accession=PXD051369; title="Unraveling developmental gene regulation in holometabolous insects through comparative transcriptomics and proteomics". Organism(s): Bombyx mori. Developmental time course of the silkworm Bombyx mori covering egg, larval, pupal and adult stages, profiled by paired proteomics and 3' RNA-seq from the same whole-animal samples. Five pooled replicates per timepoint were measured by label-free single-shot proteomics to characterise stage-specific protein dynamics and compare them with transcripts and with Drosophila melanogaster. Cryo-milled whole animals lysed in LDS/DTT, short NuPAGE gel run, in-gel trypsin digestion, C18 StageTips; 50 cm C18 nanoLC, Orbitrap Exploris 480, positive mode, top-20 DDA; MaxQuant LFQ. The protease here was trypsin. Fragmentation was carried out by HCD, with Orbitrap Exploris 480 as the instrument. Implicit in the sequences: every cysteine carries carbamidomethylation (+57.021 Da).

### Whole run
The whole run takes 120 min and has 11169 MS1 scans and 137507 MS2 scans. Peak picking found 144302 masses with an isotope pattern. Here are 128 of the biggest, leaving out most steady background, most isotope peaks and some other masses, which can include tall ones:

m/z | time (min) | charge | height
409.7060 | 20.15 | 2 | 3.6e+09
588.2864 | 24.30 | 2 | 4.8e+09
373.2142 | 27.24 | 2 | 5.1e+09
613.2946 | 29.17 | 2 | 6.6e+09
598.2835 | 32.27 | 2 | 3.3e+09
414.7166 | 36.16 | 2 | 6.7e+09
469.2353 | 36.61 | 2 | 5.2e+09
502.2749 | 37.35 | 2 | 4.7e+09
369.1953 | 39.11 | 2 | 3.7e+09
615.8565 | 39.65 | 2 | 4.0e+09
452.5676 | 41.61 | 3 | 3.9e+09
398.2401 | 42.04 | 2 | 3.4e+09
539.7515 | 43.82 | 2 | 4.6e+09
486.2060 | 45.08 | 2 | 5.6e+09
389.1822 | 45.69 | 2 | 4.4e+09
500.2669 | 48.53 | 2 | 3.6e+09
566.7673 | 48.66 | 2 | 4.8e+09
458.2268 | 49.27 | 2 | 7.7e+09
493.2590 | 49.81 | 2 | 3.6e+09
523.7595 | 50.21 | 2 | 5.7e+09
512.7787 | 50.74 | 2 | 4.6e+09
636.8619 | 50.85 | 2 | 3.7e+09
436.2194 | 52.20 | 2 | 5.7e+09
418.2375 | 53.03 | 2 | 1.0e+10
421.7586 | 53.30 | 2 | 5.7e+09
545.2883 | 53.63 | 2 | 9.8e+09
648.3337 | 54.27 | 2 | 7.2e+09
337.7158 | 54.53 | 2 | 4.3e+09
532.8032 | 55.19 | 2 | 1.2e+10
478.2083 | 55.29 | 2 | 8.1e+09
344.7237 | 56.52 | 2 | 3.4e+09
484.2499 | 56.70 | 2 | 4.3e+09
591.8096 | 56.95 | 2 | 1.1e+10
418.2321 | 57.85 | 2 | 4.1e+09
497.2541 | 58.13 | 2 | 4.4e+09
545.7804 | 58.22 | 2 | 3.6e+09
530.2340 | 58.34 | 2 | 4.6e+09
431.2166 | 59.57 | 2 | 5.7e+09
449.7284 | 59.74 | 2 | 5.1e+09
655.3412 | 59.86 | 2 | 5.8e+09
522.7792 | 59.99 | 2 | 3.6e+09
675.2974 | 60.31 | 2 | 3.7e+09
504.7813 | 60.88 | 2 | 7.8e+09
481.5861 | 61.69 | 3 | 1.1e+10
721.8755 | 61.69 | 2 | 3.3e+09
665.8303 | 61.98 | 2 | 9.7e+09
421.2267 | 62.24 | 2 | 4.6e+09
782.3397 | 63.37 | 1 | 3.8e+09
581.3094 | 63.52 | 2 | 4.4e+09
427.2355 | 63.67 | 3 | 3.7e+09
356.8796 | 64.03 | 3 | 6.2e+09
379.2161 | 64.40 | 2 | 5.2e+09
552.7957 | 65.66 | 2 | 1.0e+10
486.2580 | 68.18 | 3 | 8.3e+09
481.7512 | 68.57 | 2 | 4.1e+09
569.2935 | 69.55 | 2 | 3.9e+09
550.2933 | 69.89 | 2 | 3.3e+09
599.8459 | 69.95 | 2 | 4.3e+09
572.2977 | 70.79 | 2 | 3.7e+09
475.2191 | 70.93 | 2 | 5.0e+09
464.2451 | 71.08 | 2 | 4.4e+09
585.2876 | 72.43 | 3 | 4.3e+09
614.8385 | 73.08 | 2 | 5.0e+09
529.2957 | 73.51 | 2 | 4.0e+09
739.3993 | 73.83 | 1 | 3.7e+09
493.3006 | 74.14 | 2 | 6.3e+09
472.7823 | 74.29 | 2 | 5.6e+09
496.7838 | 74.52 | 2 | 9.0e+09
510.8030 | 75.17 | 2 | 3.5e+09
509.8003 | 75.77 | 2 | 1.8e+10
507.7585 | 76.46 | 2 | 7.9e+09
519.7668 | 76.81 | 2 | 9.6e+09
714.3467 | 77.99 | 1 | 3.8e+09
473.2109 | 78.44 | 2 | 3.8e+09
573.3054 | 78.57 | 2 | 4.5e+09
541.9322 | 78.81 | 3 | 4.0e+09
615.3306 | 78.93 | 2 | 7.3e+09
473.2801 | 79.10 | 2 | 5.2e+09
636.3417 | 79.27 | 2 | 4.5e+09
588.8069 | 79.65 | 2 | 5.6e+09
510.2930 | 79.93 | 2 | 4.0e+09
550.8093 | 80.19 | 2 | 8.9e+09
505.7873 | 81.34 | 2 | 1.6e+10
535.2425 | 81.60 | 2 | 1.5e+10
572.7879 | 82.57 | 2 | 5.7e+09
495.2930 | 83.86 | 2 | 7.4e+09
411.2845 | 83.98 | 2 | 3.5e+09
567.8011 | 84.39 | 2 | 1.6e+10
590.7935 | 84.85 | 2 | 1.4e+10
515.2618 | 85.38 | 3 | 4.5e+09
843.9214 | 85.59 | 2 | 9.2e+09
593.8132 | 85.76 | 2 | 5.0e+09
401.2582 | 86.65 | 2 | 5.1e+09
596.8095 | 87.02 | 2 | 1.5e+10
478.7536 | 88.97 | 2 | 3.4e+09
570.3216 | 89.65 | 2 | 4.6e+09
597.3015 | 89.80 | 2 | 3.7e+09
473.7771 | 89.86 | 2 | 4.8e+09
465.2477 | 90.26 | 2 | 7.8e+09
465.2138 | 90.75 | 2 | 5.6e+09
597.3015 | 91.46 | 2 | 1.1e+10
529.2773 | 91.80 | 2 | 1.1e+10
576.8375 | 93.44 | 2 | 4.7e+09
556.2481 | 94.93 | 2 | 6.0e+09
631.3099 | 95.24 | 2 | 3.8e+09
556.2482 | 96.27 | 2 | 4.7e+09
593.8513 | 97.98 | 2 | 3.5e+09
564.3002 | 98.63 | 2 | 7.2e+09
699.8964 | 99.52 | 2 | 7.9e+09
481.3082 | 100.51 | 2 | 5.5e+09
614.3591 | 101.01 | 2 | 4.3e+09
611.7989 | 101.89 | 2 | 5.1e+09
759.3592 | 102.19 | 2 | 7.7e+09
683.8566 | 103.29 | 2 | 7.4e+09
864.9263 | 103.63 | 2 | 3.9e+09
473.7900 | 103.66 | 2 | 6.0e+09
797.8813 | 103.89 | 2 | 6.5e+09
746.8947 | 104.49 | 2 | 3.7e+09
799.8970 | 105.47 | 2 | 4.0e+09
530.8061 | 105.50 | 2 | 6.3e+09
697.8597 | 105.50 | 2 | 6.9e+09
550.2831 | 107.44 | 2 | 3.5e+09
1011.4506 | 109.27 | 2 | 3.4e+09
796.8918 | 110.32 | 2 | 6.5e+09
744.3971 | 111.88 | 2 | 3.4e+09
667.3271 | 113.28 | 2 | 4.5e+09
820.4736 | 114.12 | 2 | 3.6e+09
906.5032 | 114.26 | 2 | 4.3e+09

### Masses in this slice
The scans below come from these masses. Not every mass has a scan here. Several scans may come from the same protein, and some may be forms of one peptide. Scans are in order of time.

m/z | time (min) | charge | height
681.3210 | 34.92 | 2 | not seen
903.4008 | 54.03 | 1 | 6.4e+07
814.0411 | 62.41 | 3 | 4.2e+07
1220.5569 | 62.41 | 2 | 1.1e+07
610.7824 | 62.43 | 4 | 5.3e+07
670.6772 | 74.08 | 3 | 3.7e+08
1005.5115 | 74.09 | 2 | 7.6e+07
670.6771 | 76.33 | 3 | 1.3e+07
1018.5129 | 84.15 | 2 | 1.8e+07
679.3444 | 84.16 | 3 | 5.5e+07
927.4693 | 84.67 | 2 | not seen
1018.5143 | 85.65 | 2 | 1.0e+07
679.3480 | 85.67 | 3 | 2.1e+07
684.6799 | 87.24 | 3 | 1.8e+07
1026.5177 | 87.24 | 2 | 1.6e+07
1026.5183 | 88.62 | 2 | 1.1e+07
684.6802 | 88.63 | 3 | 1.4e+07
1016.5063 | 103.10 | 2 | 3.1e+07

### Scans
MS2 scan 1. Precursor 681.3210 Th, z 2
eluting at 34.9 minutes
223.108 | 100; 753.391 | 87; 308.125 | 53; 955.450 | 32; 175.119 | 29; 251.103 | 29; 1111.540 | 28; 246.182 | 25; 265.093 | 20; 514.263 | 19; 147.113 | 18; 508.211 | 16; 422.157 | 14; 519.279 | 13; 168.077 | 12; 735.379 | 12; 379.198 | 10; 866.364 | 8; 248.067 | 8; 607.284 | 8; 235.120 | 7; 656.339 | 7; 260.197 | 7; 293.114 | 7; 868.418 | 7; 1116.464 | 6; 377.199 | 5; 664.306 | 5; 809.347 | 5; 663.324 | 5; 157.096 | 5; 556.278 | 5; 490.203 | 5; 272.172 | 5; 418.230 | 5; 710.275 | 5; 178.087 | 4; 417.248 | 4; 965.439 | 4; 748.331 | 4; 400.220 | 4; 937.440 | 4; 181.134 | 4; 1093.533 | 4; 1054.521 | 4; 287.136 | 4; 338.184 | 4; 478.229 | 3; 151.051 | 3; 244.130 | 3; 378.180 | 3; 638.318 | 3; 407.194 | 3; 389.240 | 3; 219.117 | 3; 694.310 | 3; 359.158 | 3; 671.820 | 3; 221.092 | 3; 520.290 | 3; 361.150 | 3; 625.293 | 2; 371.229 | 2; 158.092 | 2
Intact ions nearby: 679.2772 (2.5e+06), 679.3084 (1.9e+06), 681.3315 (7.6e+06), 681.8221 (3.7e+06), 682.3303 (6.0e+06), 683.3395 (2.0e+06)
ID: SYGVSDPHTGDVK (99%)
Peaks accounted for:
| m/z | ion |
|---|---|
| 147.113 | y1 |
| 157.096 | internal GV |
| 221.092 | internal YG |
| 223.108 | a2 |
| 235.120 | internal PH |
| 244.130 | internal GVS |
| 246.182 | y2 |
| 251.103 | b2 |
| 308.125 | b3 |
| 359.158 | internal GVSD |
| 377.199 | y7^2 |
| 379.198 | a4 |
| 400.220 | y4-H2O |
| 407.194 | b4 |
| 418.230 | y4 |
| 478.229 | y9^2 |
| 519.279 | y5 |
| 556.278 | y11^2 |
| 607.284 | internal PHTGDV |
| 656.339 | y6 |
| 735.379 | y7-H2O |
| 753.391 | y7 |
| 868.418 | y8 |
| 937.440 | y9-H2O |
| 955.450 | y9 |
| 1054.521 | y10 |
| 1093.533 | y11-H2O |
| 1111.540 | y11 |
| 1116.464 | b11 |

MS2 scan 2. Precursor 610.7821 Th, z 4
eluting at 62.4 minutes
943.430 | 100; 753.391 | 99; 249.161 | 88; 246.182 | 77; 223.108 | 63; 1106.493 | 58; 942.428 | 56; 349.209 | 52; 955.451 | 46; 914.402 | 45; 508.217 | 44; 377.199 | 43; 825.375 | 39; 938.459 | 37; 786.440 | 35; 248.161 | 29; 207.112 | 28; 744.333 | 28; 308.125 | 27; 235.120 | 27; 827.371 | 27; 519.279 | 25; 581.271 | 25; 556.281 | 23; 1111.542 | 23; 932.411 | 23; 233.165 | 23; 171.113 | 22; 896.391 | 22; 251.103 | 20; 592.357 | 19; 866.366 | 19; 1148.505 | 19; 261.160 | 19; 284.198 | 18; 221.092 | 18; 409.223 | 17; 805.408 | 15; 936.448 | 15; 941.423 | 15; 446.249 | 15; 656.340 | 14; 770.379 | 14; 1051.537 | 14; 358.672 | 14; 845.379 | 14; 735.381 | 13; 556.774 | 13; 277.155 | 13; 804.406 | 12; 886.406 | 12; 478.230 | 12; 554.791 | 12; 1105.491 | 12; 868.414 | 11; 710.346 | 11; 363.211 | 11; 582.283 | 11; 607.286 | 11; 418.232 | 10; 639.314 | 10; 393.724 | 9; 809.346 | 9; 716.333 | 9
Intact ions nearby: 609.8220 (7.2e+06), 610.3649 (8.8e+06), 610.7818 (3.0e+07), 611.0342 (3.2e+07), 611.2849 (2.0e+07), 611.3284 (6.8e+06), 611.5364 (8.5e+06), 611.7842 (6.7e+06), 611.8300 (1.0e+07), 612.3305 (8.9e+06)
Relative to scan 1, this peptide measures about 1078.47 Da heavier. Shared peaks include that scan's y5, y6, y7, y7^2, y8, y9, y9^2 and y11.
ID: SAIHGDYTSFSYGVSDPHTGDVK (99%)
Peaks accounted for:
| m/z | ion |
|---|---|
| 246.182 | y2 |
| 308.125 | internal SYG |
| 377.199 | y7^2 |
| 409.223 | b4 |
| 418.232 | y4 |
| 478.230 | y9^2 |
| 508.217 | internal PHTGD |
| 519.279 | y5 |
| 581.271 | b6 |
| 607.286 | internal PHTGDV |
| 639.314 | y6-NH3 |
| 656.340 | y6 |
| 735.381 | y7-H2O |
| 744.333 | b7 |
| 753.391 | y7 |
| 827.371 | b8-H2O |
| 845.379 | b8 |
| 868.414 | y8 |
| 914.402 | b9-H2O |
| 932.411 | b9 |
| 955.451 | y9 |
| 1111.542 | y11 |
| 1148.505 | b11-H2O |

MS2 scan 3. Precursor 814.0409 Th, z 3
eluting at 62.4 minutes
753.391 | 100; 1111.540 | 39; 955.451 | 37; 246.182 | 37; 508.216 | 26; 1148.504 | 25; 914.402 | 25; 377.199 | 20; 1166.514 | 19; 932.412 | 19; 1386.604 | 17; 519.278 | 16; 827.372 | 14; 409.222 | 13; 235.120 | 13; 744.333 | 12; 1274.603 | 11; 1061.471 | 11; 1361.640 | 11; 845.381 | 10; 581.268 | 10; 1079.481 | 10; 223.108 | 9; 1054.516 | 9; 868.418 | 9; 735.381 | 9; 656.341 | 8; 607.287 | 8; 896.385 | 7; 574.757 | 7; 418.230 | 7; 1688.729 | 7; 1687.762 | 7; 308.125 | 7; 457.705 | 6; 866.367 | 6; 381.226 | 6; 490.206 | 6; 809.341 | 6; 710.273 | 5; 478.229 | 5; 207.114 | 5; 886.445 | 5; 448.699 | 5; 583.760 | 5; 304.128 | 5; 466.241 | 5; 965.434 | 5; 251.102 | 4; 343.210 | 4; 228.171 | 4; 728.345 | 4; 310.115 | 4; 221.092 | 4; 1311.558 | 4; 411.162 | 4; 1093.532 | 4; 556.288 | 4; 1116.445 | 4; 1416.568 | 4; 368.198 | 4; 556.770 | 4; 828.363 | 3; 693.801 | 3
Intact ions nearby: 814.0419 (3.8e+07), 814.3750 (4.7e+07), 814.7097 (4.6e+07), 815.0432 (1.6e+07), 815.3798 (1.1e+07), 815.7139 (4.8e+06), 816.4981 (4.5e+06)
Same neutral mass as scan 2, in a different charge state and at about the same time. Recurring here: scan 2's y5, y6, y7, y7^2, y8, y9, y9^2 and y11.
ID: SAIHGDYTSFSYGVSDPHTGDVK (99%)
Peaks accounted for:
| m/z | ion |
|---|---|
| 221.092 | internal YG |
| 223.108 | internal SY-CO |
| 228.171 | y2-H2O |
| 235.120 | internal PH |
| 246.182 | y2 |
| 251.102 | internal SY |
| 308.125 | internal SYG |
| 310.115 | internal HGD |
| 368.198 | y7-H2O^2 |
| 377.199 | y7^2 |
| 381.226 | a4 |
| 409.222 | b4 |
| 411.162 | internal HTGD |
| 418.230 | y4 |
| 457.705 | b9-H2O^2 |
| 466.241 | b5 |
| 478.229 | y9^2 |
| 508.216 | internal PHTGD |
| 519.278 | y5 |
| 574.757 | b11-H2O^2 |
| 581.268 | b6 |
| 583.760 | b11^2 |
| 607.287 | internal PHTGDV |
| 656.341 | y6 |
| 693.801 | b13^2 |
| 735.381 | y7-H2O |
| 744.333 | b7 |
| 753.391 | y7 |
| 827.372 | b8-H2O |
| 845.381 | b8 |
| 868.418 | y8 |
| 914.402 | b9-H2O |
| 932.412 | b9 |
| 955.451 | y9 |
| 1054.516 | y10 |
| 1061.471 | b10-H2O |
| 1079.481 | b10 |
| 1093.532 | y11-H2O |
| 1111.540 | y11 |
| 1148.504 | b11-H2O |
| 1166.514 | b11 |
| 1274.603 | y12 |
| 1311.558 | b12-H2O |
| 1361.640 | y13 |
| 1386.604 | b13 |

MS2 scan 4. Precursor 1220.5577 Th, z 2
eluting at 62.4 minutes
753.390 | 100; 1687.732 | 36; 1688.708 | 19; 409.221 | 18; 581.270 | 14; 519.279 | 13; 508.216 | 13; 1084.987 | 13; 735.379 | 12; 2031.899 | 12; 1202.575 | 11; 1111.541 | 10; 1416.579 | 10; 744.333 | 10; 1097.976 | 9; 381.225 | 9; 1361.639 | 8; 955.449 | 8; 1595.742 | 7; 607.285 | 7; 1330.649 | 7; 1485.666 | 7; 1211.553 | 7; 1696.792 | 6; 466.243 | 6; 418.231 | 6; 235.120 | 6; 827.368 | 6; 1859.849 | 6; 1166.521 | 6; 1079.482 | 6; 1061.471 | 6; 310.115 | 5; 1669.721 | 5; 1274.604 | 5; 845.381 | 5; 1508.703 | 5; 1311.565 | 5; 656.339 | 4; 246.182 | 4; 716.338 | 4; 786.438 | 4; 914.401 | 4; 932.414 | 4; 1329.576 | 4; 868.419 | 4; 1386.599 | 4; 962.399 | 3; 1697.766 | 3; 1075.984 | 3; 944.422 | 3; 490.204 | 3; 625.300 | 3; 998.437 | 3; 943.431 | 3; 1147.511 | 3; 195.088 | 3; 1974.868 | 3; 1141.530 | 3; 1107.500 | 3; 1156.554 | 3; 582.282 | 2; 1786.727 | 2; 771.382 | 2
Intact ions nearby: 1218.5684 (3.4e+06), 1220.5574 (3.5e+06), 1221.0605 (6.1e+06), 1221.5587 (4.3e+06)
Same neutral mass as scan 3, at another charge and at about the same time. Recurring here: scan 3's y5, y6, y7, y8, y9, y11, y12 and y13.
ID: SAIHGDYTSFSYGVSDPHTGDVK (99%)
Peaks accounted for:
| m/z | ion |
|---|---|
| 195.088 | internal HG |
| 235.120 | internal PH |
| 246.182 | y2 |
| 310.115 | internal HGD |
| 381.225 | a4 |
| 409.221 | b4 |
| 418.231 | y4 |
| 466.243 | b5 |
| 508.216 | internal PHTGD |
| 519.279 | y5 |
| 581.270 | b6 |
| 607.285 | internal PHTGDV |
| 656.339 | y6 |
| 716.338 | a7 |
| 735.379 | y7-H2O |
| 744.333 | b7 |
| 753.390 | y7 |
| 827.368 | b8-H2O |
| 845.381 | b8 |
| 868.419 | y8 |
| 914.401 | b9-H2O |
| 932.414 | b9 |
| 955.449 | y9 |
| 1061.471 | b10-H2O |
| 1075.984 | y20-H2O^2 |
| 1079.482 | b10 |
| 1084.987 | y20^2 |
| 1097.976 | b21^2 |
| 1111.541 | y11 |
| 1141.530 | y21^2 |
| 1147.511 | b22^2 |
| 1166.521 | b11 |
| 1211.553 | prec-H2O^2 |
| 1274.604 | y12 |
| 1311.565 | b12-H2O |
| 1329.576 | b12 |
| 1361.639 | y13 |
| 1386.599 | b13 |
| 1485.666 | b14 |
| 1508.703 | y14 |
| 1595.742 | y15 |
| 1669.721 | b16-H2O |
| 1687.732 | b16 |
| 1696.792 | y16 |
| 1859.849 | y17 |
| 1974.868 | y18 |
| 2031.899 | y19 |

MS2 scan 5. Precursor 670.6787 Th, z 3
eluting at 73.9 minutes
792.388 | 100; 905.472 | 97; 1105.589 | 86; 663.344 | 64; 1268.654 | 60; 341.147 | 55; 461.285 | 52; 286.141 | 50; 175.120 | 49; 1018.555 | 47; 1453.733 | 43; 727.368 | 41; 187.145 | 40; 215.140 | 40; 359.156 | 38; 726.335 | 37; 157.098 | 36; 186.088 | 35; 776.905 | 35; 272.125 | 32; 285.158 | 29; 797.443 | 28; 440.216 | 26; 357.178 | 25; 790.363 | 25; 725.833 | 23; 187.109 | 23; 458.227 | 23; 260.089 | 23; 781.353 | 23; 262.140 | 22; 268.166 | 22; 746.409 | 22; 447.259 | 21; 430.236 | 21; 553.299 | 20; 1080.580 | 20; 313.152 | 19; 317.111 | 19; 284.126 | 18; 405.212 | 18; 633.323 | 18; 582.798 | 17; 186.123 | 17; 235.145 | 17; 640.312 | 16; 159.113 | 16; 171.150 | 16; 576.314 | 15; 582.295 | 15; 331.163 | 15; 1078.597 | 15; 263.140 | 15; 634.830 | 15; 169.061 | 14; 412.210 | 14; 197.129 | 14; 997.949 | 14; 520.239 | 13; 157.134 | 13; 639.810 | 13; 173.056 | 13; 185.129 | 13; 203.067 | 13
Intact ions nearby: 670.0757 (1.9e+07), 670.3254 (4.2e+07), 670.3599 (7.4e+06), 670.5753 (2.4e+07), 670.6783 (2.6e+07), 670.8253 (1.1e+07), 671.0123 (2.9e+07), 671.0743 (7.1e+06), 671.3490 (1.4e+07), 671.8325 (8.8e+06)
ID: VGDSVVGQYSLLESDGTKR (99%)
Peaks accounted for:
| m/z | ion |
|---|---|
| 157.098 | b2 |
| 159.113 | internal SV-CO |
| 173.056 | internal GD |
| 175.120 | y1 |
| 186.088 | internal GQ |
| 187.109 | internal SV |
| 203.067 | internal DS |
| 260.089 | internal GDS |
| 272.125 | b3 |
| 285.158 | internal VGQ |
| 331.163 | a4 |
| 341.147 | b4-H2O |
| 359.156 | b4 |
| 440.216 | b5-H2O |
| 458.227 | b5 |
| 461.285 | y4 |
| 553.299 | y10^2 |
| 576.314 | y5 |
| 634.830 | y11^2 |
| 663.344 | y6 |
| 727.368 | y13^2 |
| 776.905 | y14^2 |
| 792.388 | y7 |
| 905.472 | y8 |
| 1018.555 | y9 |
| 1105.589 | y10 |
| 1268.654 | y11 |
| 1453.733 | y13 |

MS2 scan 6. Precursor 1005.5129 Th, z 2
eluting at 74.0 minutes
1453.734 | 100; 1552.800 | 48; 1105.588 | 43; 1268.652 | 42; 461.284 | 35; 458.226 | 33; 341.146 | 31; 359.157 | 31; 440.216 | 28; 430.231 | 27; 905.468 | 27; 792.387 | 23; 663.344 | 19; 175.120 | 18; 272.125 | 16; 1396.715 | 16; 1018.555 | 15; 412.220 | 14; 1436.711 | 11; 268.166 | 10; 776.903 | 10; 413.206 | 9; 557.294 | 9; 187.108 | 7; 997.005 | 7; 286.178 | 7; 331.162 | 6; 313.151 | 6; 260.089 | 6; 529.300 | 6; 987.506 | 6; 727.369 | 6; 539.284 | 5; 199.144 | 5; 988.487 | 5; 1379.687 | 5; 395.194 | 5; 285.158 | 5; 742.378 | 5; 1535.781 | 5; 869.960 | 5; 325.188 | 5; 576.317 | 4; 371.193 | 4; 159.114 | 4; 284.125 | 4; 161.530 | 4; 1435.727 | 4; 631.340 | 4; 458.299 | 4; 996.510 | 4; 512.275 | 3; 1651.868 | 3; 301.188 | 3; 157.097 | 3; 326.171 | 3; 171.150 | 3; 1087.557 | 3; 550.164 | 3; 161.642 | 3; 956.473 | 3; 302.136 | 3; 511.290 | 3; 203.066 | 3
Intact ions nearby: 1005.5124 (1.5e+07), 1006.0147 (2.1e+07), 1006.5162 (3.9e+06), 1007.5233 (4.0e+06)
The same neutral mass as scan 5, at another charge and at about the same time. Recurring here: that scan's y7, y8, y9, y10, y11, y13, y13^2 and y14^2.
ID: VGDSVVGQYSLLESDGTKR (99%)
Peaks accounted for:
| m/z | ion |
|---|---|
| 157.097 | b2 |
| 159.114 | internal SV-CO |
| 171.150 | internal VV-CO |
| 175.120 | y1 |
| 187.108 | internal SV |
| 199.144 | internal VV |
| 203.066 | internal DS |
| 260.089 | internal GDS |
| 268.166 | internal SVV-H2O |
| 272.125 | b3 |
| 284.125 | internal DSV-H2O |
| 285.158 | internal VGQ |
| 286.178 | internal SVV |
| 302.136 | internal DSV |
| 331.162 | a4 |
| 341.146 | b4-H2O |
| 359.157 | b4 |
| 430.231 | a5 |
| 440.216 | b5-H2O |
| 458.226 | b5 |
| 461.284 | y4 |
| 529.300 | a6 |
| 539.284 | b6-H2O |
| 557.294 | b6 |
| 576.317 | y5 |
| 663.344 | y6 |
| 727.369 | y13^2 |
| 742.378 | b8 |
| 776.903 | y14^2 |
| 792.387 | y7 |
| 869.960 | y16^2 |
| 905.468 | y8 |
| 996.510 | prec-H2O^2 |
| 997.005 | prec-NH3^2 |
| 1018.555 | y9 |
| 1105.588 | y10 |
| 1268.652 | y11 |
| 1379.687 | y12-NH3 |
| 1396.715 | y12 |
| 1435.727 | y13-H2O |
| 1436.711 | y13-NH3 |
| 1453.734 | y13 |
| 1535.781 | y14-NH3 |
| 1552.800 | y14 |
| 1651.868 | y15 |

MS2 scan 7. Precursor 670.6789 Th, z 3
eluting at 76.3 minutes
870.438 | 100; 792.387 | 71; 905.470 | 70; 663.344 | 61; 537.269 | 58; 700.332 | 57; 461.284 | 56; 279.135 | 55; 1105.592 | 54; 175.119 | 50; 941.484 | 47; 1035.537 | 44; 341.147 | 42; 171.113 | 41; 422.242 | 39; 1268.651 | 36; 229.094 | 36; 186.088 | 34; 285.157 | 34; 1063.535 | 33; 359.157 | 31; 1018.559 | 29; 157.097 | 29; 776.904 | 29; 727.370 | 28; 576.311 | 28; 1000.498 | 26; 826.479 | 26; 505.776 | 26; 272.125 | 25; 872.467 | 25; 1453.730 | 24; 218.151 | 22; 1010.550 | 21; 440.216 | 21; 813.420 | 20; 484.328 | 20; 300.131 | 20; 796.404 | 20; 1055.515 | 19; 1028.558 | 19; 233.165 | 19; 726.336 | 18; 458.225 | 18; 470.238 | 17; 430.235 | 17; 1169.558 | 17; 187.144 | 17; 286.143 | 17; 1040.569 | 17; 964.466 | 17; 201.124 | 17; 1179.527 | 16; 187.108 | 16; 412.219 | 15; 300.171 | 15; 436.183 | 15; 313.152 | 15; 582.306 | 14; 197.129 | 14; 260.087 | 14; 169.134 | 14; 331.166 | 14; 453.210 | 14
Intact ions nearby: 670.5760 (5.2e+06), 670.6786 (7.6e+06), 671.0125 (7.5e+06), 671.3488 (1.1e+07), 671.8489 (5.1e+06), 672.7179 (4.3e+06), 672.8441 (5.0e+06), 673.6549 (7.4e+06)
Same precursor as scan 5, but 2 min later. The peaks in common include scan 5's y7, y8, y9, y10, y11, y13, y13^2 and y14^2.
ID: VGDSVVGQYSLLESDGTKR (99%)
Peaks accounted for:
| m/z | ion |
|---|---|
| 157.097 | b2 |
| 175.119 | y1 |
| 260.087 | internal GDS |
| 272.125 | b3 |
| 285.157 | internal VGQ |
| 341.147 | b4-H2O |
| 359.157 | b4 |
| 436.183 | internal GQYS |
| 440.216 | b5-H2O |
| 458.225 | b5 |
| 461.284 | y4 |
| 576.311 | y5 |
| 663.344 | y6 |
| 727.370 | y13^2 |
| 776.904 | y14^2 |
| 792.387 | y7 |
| 905.470 | y8 |
| 1018.559 | y9 |
| 1105.592 | y10 |
| 1268.651 | y11 |
| 1453.730 | y13 |

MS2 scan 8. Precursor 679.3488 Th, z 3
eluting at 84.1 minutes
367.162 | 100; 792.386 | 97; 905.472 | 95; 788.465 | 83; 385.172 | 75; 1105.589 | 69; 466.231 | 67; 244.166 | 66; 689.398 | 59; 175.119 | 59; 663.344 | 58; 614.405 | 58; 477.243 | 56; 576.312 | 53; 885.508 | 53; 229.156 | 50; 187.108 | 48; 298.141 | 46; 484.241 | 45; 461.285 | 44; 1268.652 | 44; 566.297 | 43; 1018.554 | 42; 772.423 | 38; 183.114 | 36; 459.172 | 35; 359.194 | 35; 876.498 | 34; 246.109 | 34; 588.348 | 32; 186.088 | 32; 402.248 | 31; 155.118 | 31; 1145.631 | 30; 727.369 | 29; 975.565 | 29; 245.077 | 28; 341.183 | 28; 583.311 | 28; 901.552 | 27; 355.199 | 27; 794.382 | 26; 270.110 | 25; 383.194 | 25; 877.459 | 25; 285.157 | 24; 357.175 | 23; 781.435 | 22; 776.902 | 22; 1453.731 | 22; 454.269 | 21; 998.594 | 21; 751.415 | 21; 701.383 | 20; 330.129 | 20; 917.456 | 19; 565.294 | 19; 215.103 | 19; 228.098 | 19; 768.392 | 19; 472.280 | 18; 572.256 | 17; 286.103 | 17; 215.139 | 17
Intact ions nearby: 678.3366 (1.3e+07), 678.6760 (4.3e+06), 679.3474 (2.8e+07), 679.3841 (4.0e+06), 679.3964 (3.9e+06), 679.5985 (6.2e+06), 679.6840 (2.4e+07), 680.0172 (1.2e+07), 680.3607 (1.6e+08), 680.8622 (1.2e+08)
Against scan 7, this peptide measures about 26.01 Da heavier. The peaks in common include that scan's y7, y8, y9, y10, y11, y13, y13^2 and y14^2. Moved by the same mass: that scan's b2 to 183.114, b3 to 298.141, b4 to 385.172, b5 to 484.241.
ID: [Delta:H(2)C(2)]-VGDSVVGQYSLLESDGTKR (90%)
Peaks accounted for:
| m/z | ion |
|---|---|
| 155.118 | a2 |
| 175.119 | y1 |
| 183.114 | b2 |
| 186.088 | internal GQ |
| 187.108 | internal SV |
| 285.157 | internal VGQ |
| 298.141 | b3 |
| 357.175 | a4 |
| 367.162 | b4-H2O |
| 385.172 | b4 |
| 461.285 | y4 |
| 466.231 | b5-H2O |
| 484.241 | b5 |
| 565.294 | b6-H2O |
| 576.312 | y5 |
| 583.311 | b6 |
| 663.344 | y6 |
| 727.369 | y13^2 |
| 768.392 | b8 |
| 776.902 | y14^2 |
| 792.386 | y7 |
| 905.472 | y8 |
| 1018.554 | y9 |
| 1105.589 | y10 |
| 1268.652 | y11 |
| 1453.731 | y13 |

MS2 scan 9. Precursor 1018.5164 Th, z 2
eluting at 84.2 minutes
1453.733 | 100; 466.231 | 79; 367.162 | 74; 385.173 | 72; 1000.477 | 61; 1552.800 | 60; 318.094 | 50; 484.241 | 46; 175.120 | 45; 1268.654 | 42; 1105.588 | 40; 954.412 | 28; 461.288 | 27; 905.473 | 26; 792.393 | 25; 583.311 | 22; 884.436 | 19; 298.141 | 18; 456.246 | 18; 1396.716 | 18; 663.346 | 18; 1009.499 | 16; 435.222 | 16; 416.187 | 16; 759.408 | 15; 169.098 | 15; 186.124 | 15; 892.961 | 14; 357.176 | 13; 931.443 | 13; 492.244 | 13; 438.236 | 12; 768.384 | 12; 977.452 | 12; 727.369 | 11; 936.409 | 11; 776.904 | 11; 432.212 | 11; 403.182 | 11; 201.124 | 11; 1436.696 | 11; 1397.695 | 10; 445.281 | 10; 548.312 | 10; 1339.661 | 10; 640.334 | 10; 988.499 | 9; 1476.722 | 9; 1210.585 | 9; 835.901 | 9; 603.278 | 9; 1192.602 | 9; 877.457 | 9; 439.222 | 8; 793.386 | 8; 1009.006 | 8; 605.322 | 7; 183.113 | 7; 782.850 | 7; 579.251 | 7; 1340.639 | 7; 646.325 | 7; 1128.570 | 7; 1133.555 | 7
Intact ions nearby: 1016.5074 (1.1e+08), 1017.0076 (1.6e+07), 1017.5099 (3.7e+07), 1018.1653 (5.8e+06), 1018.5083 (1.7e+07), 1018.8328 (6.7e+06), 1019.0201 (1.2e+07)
The same neutral mass as scan 8, at another charge and at about the same time. Recurring here: scan 8's y6, y7, y8, y10, y11, y13, y13^2 and y14^2.
ID: [Delta:H(2)C(2)]-VGDSVVGQYSLLESDGTKR (85%)
Peaks accounted for:
| m/z | ion |
|---|---|
| 175.120 | y1 |
| 183.113 | b2 |
| 201.124 | internal SL |
| 298.141 | b3 |
| 357.176 | a4 |
| 367.162 | b4-H2O |
| 385.173 | b4 |
| 456.246 | a5 |
| 461.288 | y4 |
| 466.231 | b5-H2O |
| 484.241 | b5 |
| 492.244 | internal QYSL |
| 583.311 | b6 |
| 640.334 | b7 |
| 663.346 | y6 |
| 727.369 | y13^2 |
| 768.384 | b8 |
| 776.904 | y14^2 |
| 792.393 | y7 |
| 905.473 | y8 |
| 1000.477 | b10-H2O |
| 1105.588 | y10 |
| 1268.654 | y11 |
| 1396.716 | y12 |
| 1436.696 | y13-NH3 |
| 1453.733 | y13 |
| 1552.800 | y14 |

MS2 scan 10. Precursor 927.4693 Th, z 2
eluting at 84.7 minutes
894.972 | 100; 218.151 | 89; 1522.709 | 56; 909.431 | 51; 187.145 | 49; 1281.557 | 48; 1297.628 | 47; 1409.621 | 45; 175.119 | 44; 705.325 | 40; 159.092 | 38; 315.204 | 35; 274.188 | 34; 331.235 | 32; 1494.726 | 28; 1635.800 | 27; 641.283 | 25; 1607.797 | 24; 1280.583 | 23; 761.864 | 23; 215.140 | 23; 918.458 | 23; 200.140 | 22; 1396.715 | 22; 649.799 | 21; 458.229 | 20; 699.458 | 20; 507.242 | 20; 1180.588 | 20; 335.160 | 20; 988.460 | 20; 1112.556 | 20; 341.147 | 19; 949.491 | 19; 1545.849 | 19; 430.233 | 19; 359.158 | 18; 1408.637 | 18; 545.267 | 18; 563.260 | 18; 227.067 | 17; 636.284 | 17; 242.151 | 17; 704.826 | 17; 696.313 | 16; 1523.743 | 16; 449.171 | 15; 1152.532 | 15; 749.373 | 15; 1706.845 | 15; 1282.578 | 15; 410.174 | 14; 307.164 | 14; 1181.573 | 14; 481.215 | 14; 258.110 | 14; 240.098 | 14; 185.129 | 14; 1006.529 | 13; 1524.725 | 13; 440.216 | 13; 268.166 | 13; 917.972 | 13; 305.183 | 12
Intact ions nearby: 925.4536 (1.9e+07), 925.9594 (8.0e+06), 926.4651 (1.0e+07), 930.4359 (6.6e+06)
Relative to scan 6, this peptide measures about 156.09 Da lighter. The peaks in common include that scan's b4 and b5. Shifted by that mass: that scan's y7 to 636.284 (y6 here), y8 to 749.373 (y7 here), y10 to 949.491 (y9 here), y11 to 1112.556 (y10 here), y13 to 1297.628 (y12 here).
ID: VGDSVVGQYSLLESDGTK (90%)
Peaks accounted for:
| m/z | ion |
|---|---|
| 305.183 | y3 |
| 341.147 | b4-H2O |
| 359.158 | b4 |
| 430.233 | a5 |
| 440.216 | b5-H2O |
| 458.229 | b5 |
| 507.242 | y5 |
| 636.284 | y6 |
| 749.373 | y7 |
| 918.458 | prec-H2O^2 |
| 949.491 | y9 |
| 1112.556 | y10 |
| 1280.583 | y12-NH3 |
| 1297.628 | y12 |
| 1396.715 | y13 |

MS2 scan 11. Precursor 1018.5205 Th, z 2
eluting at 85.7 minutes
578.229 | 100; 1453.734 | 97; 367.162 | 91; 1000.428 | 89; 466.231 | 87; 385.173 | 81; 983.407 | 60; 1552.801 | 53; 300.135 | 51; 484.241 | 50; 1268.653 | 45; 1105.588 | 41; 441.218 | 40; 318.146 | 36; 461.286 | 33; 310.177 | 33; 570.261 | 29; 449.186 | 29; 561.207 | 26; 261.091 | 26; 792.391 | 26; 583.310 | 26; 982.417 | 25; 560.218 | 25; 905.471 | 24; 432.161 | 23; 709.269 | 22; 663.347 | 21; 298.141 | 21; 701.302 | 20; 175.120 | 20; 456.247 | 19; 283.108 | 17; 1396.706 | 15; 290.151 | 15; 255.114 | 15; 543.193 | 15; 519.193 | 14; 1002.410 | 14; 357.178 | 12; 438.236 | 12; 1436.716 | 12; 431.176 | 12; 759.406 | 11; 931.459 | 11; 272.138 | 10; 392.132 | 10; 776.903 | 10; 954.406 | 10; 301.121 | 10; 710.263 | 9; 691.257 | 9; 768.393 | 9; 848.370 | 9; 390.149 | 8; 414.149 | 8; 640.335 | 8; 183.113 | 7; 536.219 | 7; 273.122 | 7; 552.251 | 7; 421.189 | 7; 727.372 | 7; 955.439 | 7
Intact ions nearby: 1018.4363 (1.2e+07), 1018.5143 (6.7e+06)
Same neutral mass as scan 8, at another charge, but 2 min later. The peaks in common include that scan's y6, y7, y8, y10, y11, y13, y13^2 and y14^2.
ID: [Delta:H(2)C(2)]-VGDSVVGQYSLLESDGTKR (85%)
Peaks accounted for:
| m/z | ion |
|---|---|
| 175.120 | y1 |
| 183.113 | b2 |
| 298.141 | b3 |
| 357.178 | a4 |
| 367.162 | b4-H2O |
| 385.173 | b4 |
| 456.247 | a5 |
| 461.286 | y4 |
| 466.231 | b5-H2O |
| 484.241 | b5 |
| 583.310 | b6 |
| 640.335 | b7 |
| 663.347 | y6 |
| 727.372 | y13^2 |
| 768.393 | b8 |
| 776.903 | y14^2 |
| 792.391 | y7 |
| 905.471 | y8 |
| 931.459 | b9 |
| 1105.588 | y10 |
| 1268.653 | y11 |
| 1396.706 | y12 |
| 1436.716 | y13-NH3 |
| 1453.734 | y13 |
| 1552.801 | y14 |

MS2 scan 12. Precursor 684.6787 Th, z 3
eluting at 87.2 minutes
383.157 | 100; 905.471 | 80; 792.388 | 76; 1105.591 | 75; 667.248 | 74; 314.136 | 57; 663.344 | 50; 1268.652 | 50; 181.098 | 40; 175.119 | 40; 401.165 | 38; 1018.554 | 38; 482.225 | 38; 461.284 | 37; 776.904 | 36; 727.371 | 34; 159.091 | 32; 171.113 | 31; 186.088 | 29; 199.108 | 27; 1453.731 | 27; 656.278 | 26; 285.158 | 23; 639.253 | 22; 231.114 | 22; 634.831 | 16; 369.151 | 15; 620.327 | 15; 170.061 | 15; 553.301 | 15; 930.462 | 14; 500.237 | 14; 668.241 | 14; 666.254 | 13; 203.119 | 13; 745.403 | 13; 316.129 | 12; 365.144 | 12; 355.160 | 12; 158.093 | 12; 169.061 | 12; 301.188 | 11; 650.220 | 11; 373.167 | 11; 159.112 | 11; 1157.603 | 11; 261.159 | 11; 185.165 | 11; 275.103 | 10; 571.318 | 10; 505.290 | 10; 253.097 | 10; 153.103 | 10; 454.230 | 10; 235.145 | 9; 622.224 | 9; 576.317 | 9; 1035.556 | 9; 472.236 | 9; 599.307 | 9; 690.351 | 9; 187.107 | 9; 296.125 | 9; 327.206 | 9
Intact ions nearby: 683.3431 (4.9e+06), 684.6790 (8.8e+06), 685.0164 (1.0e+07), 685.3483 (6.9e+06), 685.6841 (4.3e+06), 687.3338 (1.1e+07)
Against scan 7, the neutral mass is about 42.00 Da heavier. The peaks in common include that scan's y7, y8, y9, y10, y11, y13, y13^2 and y14^2. Moved by the same mass: scan 7's b4 to 401.165, b5 to 500.237.
ID: [Acetyl]-VGDSVVGQYSLLESDGTKR (90%)
Peaks accounted for:
| m/z | ion |
|---|---|
| 158.093 | y1-NH3 |
| 159.112 | internal SV-CO |
| 171.113 | a2 |
| 175.119 | y1 |
| 181.098 | b2-H2O |
| 186.088 | internal GQ |
| 187.107 | internal SV |
| 199.108 | b2 |
| 285.158 | internal VGQ |
| 296.125 | b3-H2O |
| 314.136 | b3 |
| 383.157 | b4-H2O |
| 401.165 | b4 |
| 461.284 | y4 |
| 482.225 | b5-H2O |
| 500.237 | b5 |
| 553.301 | y10^2 |
| 576.317 | y5 |
| 599.307 | b6 |
| 634.831 | y11^2 |
| 663.344 | y6 |
| 690.351 | y12-NH3^2 |
| 727.371 | y13^2 |
| 776.904 | y14^2 |
| 792.388 | y7 |
| 905.471 | y8 |
| 930.462 | b18-H2O^2 |
| 1018.554 | y9 |
| 1105.591 | y10 |
| 1268.652 | y11 |
| 1453.731 | y13 |

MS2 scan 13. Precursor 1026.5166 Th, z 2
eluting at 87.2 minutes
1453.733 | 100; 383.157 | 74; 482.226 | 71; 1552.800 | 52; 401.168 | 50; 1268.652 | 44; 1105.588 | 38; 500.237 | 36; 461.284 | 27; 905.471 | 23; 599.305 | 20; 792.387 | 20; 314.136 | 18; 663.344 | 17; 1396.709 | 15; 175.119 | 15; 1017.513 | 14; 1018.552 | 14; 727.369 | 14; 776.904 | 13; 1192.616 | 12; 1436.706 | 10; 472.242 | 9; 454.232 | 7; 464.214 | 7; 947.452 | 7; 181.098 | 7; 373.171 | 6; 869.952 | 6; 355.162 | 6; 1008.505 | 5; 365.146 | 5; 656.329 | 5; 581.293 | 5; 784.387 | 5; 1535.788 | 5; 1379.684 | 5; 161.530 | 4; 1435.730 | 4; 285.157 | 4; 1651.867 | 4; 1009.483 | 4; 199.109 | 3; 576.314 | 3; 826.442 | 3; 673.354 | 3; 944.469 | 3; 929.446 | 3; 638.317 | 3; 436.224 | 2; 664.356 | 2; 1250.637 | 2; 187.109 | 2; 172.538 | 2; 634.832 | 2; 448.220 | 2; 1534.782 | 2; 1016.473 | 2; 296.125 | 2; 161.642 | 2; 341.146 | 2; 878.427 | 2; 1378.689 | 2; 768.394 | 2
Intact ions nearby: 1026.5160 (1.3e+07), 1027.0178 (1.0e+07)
The same neutral mass as scan 12, in a different charge state and at about the same time. The peaks in common include scan 12's y8, y9, y10, y11, y11^2, y13, y13^2 and y14^2.
ID: [Acetyl]-VGDSVVGQYSLLESDGTKR (85%)
Peaks accounted for:
| m/z | ion |
|---|---|
| 175.119 | y1 |
| 181.098 | b2-H2O |
| 187.109 | internal SV |
| 199.109 | b2 |
| 285.157 | internal VGQ |
| 296.125 | b3-H2O |
| 314.136 | b3 |
| 373.171 | a4 |
| 383.157 | b4-H2O |
| 401.168 | b4 |
| 448.220 | internal VGQY |
| 461.284 | y4 |
| 472.242 | a5 |
| 482.226 | b5-H2O |
| 500.237 | b5 |
| 576.314 | y5 |
| 581.293 | b6-H2O |
| 599.305 | b6 |
| 634.832 | y11^2 |
| 638.317 | b7-H2O |
| 656.329 | b7 |
| 663.344 | y6 |
| 727.369 | y13^2 |
| 768.394 | y14-NH3^2 |
| 776.904 | y14^2 |
| 784.387 | b8 |
| 792.387 | y7 |
| 826.442 | y15^2 |
| 869.952 | y16^2 |
| 905.471 | y8 |
| 929.446 | b9-H2O |
| 947.452 | b9 |
| 1016.473 | b10-H2O |
| 1017.513 | prec-H2O^2 |
| 1018.552 | y9 |
| 1105.588 | y10 |
| 1250.637 | y11-H2O |
| 1268.652 | y11 |
| 1378.689 | y12-H2O |
| 1379.684 | y12-NH3 |
| 1396.709 | y12 |
| 1435.730 | y13-H2O |
| 1436.706 | y13-NH3 |
| 1453.733 | y13 |
| 1534.782 | y14-H2O |
| 1535.788 | y14-NH3 |
| 1552.800 | y14 |
| 1651.867 | y15 |

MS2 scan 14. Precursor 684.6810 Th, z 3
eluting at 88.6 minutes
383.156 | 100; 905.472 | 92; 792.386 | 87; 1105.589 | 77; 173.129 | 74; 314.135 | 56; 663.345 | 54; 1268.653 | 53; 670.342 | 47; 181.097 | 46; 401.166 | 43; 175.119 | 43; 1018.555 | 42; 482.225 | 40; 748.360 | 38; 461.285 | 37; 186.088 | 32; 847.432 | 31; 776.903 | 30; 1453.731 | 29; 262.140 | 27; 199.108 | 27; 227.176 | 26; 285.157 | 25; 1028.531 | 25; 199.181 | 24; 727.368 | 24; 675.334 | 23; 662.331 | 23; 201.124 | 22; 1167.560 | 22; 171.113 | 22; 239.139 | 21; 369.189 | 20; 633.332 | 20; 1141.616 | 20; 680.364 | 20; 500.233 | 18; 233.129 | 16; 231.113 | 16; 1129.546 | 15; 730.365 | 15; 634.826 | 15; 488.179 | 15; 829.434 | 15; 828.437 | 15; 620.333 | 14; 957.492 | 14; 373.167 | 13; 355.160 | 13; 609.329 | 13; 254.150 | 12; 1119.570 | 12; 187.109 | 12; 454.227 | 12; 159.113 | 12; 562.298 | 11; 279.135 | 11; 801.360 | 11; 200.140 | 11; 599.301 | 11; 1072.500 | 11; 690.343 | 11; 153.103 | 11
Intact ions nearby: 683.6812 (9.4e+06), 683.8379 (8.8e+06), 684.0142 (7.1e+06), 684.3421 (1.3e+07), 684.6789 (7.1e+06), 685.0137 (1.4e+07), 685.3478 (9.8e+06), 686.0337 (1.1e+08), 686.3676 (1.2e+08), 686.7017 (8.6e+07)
The same neutral mass as scan 13, at another charge. Shared peaks include that scan's y8, y9, y10, y11, y11^2, y13, y13^2 and y14^2.
ID: [Acetyl]-VGDSVVGQYSLLESDGTKR (90%)
Peaks accounted for:
| m/z | ion |
|---|---|
| 159.113 | internal SV-CO |
| 171.113 | a2 |
| 173.129 | internal SL-CO |
| 175.119 | y1 |
| 181.097 | b2-H2O |
| 186.088 | internal GQ |
| 187.109 | internal SV |
| 199.108 | b2 |
| 199.181 | internal LL-CO |
| 201.124 | internal SL |
| 227.176 | internal LL |
| 285.157 | internal VGQ |
| 314.135 | b3 |
| 383.156 | b4-H2O |
| 401.166 | b4 |
| 461.285 | y4 |
| 482.225 | b5-H2O |
| 500.233 | b5 |
| 599.301 | b6 |
| 634.826 | y11^2 |
| 663.345 | y6 |
| 690.343 | y12-NH3^2 |
| 727.368 | y13^2 |
| 776.903 | y14^2 |
| 792.386 | y7 |
| 905.472 | y8 |
| 1018.555 | y9 |
| 1105.589 | y10 |
| 1129.546 | b11-H2O |
| 1268.653 | y11 |
| 1453.731 | y13 |

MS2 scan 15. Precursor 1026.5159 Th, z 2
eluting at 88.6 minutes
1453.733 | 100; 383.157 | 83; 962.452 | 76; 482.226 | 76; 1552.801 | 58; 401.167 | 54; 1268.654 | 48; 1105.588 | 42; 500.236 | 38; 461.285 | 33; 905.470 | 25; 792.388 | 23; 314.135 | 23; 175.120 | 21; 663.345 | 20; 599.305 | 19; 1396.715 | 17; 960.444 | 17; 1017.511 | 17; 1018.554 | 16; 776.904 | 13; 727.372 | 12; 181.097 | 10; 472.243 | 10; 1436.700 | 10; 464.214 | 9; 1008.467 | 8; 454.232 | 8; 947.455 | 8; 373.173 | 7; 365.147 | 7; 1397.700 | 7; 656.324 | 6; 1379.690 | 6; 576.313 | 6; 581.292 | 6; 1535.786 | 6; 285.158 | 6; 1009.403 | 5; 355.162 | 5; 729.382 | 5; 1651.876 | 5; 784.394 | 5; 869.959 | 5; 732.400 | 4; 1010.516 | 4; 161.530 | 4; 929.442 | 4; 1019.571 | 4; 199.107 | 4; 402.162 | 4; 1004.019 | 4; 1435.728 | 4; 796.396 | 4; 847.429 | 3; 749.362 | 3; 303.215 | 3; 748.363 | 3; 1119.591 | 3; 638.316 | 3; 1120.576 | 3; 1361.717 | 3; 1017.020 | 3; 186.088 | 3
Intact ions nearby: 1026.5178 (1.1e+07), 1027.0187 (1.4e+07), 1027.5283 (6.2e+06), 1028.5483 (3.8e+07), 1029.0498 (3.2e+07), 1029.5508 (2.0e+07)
Same precursor as scan 13. Recurring here: that scan's y11, y12, y13, y13^2, y14, y14^2, y15 and y16^2.
ID: [Acetyl]-VGDSVVGQYSLLESDGTKR (85%)
Peaks accounted for:
| m/z | ion |
|---|---|
| 175.120 | y1 |
| 181.097 | b2-H2O |
| 186.088 | internal GQ |
| 199.107 | b2 |
| 285.158 | internal VGQ |
| 303.215 | y2 |
| 314.135 | b3 |
| 373.173 | a4 |
| 383.157 | b4-H2O |
| 401.167 | b4 |
| 461.285 | y4 |
| 472.243 | a5 |
| 482.226 | b5-H2O |
| 500.236 | b5 |
| 576.313 | y5 |
| 581.292 | b6-H2O |
| 599.305 | b6 |
| 638.316 | b7-H2O |
| 656.324 | b7 |
| 663.345 | y6 |
| 727.372 | y13^2 |
| 776.904 | y14^2 |
| 784.394 | b8 |
| 792.388 | y7 |
| 869.959 | y16^2 |
| 905.470 | y8 |
| 929.442 | b9-H2O |
| 947.455 | b9 |
| 1017.511 | prec-H2O^2 |
| 1018.554 | y9 |
| 1105.588 | y10 |
| 1268.654 | y11 |
| 1379.690 | y12-NH3 |
| 1396.715 | y12 |
| 1435.728 | y13-H2O |
| 1436.700 | y13-NH3 |
| 1453.733 | y13 |
| 1535.786 | y14-NH3 |
| 1552.801 | y14 |
| 1651.876 | y15 |

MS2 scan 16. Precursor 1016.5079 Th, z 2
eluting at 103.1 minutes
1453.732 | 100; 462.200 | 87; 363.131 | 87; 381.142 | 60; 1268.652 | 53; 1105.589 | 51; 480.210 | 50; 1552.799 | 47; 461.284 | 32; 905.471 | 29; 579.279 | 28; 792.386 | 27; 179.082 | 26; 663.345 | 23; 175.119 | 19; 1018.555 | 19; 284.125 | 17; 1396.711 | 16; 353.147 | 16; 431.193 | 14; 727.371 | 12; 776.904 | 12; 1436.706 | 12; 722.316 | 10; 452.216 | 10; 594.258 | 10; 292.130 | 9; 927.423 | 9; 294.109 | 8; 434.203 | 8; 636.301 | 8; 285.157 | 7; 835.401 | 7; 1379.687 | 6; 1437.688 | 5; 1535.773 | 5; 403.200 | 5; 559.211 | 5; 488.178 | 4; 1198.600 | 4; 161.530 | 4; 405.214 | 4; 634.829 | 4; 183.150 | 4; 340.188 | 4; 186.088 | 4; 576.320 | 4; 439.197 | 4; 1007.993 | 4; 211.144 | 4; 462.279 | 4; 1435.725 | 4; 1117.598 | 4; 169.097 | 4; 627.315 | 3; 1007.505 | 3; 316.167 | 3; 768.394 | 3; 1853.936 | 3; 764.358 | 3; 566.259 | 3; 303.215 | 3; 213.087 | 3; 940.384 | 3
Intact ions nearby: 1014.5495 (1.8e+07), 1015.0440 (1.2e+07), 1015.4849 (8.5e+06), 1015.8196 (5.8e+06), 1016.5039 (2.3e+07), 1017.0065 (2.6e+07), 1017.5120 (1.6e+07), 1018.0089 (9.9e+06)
ID: no peptide assigned

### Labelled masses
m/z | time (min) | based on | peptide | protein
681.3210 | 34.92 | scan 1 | SYGVSDPHTGDVK | BmorCPR63
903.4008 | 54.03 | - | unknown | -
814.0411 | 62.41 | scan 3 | SAIHGDYTSFSYGVSDPHTGDVK | BmorCPR63
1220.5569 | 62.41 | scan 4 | SAIHGDYTSFSYGVSDPHTGDVK | BmorCPR63
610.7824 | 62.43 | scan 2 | SAIHGDYTSFSYGVSDPHTGDVK | BmorCPR63
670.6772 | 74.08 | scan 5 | VGDSVVGQYSLLESDGTKR | BmorCPR63
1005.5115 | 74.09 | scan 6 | VGDSVVGQYSLLESDGTKR | BmorCPR63
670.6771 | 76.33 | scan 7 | VGDSVVGQYSLLESDGTKR | BmorCPR63
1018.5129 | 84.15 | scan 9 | [Delta:H(2)C(2)]-VGDSVVGQYSLLESDGTKR | BmorCPR63
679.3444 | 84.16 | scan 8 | [Delta:H(2)C(2)]-VGDSVVGQYSLLESDGTKR | BmorCPR63
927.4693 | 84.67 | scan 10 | VGDSVVGQYSLLESDGTK | BmorCPR63
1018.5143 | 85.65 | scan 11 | [Delta:H(2)C(2)]-VGDSVVGQYSLLESDGTKR | BmorCPR63
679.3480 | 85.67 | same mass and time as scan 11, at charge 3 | [Delta:H(2)C(2)]-VGDSVVGQYSLLESDGTKR | BmorCPR63
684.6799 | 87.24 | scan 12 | [Acetyl]-VGDSVVGQYSLLESDGTKR | BmorCPR63
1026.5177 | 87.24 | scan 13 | [Acetyl]-VGDSVVGQYSLLESDGTKR | BmorCPR63
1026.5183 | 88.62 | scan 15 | [Acetyl]-VGDSVVGQYSLLESDGTKR | BmorCPR63
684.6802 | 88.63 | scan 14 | [Acetyl]-VGDSVVGQYSLLESDGTKR | BmorCPR63
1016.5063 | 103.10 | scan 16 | unknown | -

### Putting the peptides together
- Scans 1, 2, 3, 4, 5, 6, 7, 8, 9, 10, 11, 12, 13, 14 and 15: 4 peptides of Putative cuticle protein (BmorCPR63, C0H6Q5). These scans cover residues 18-40 and 47-65 of its 182 residues.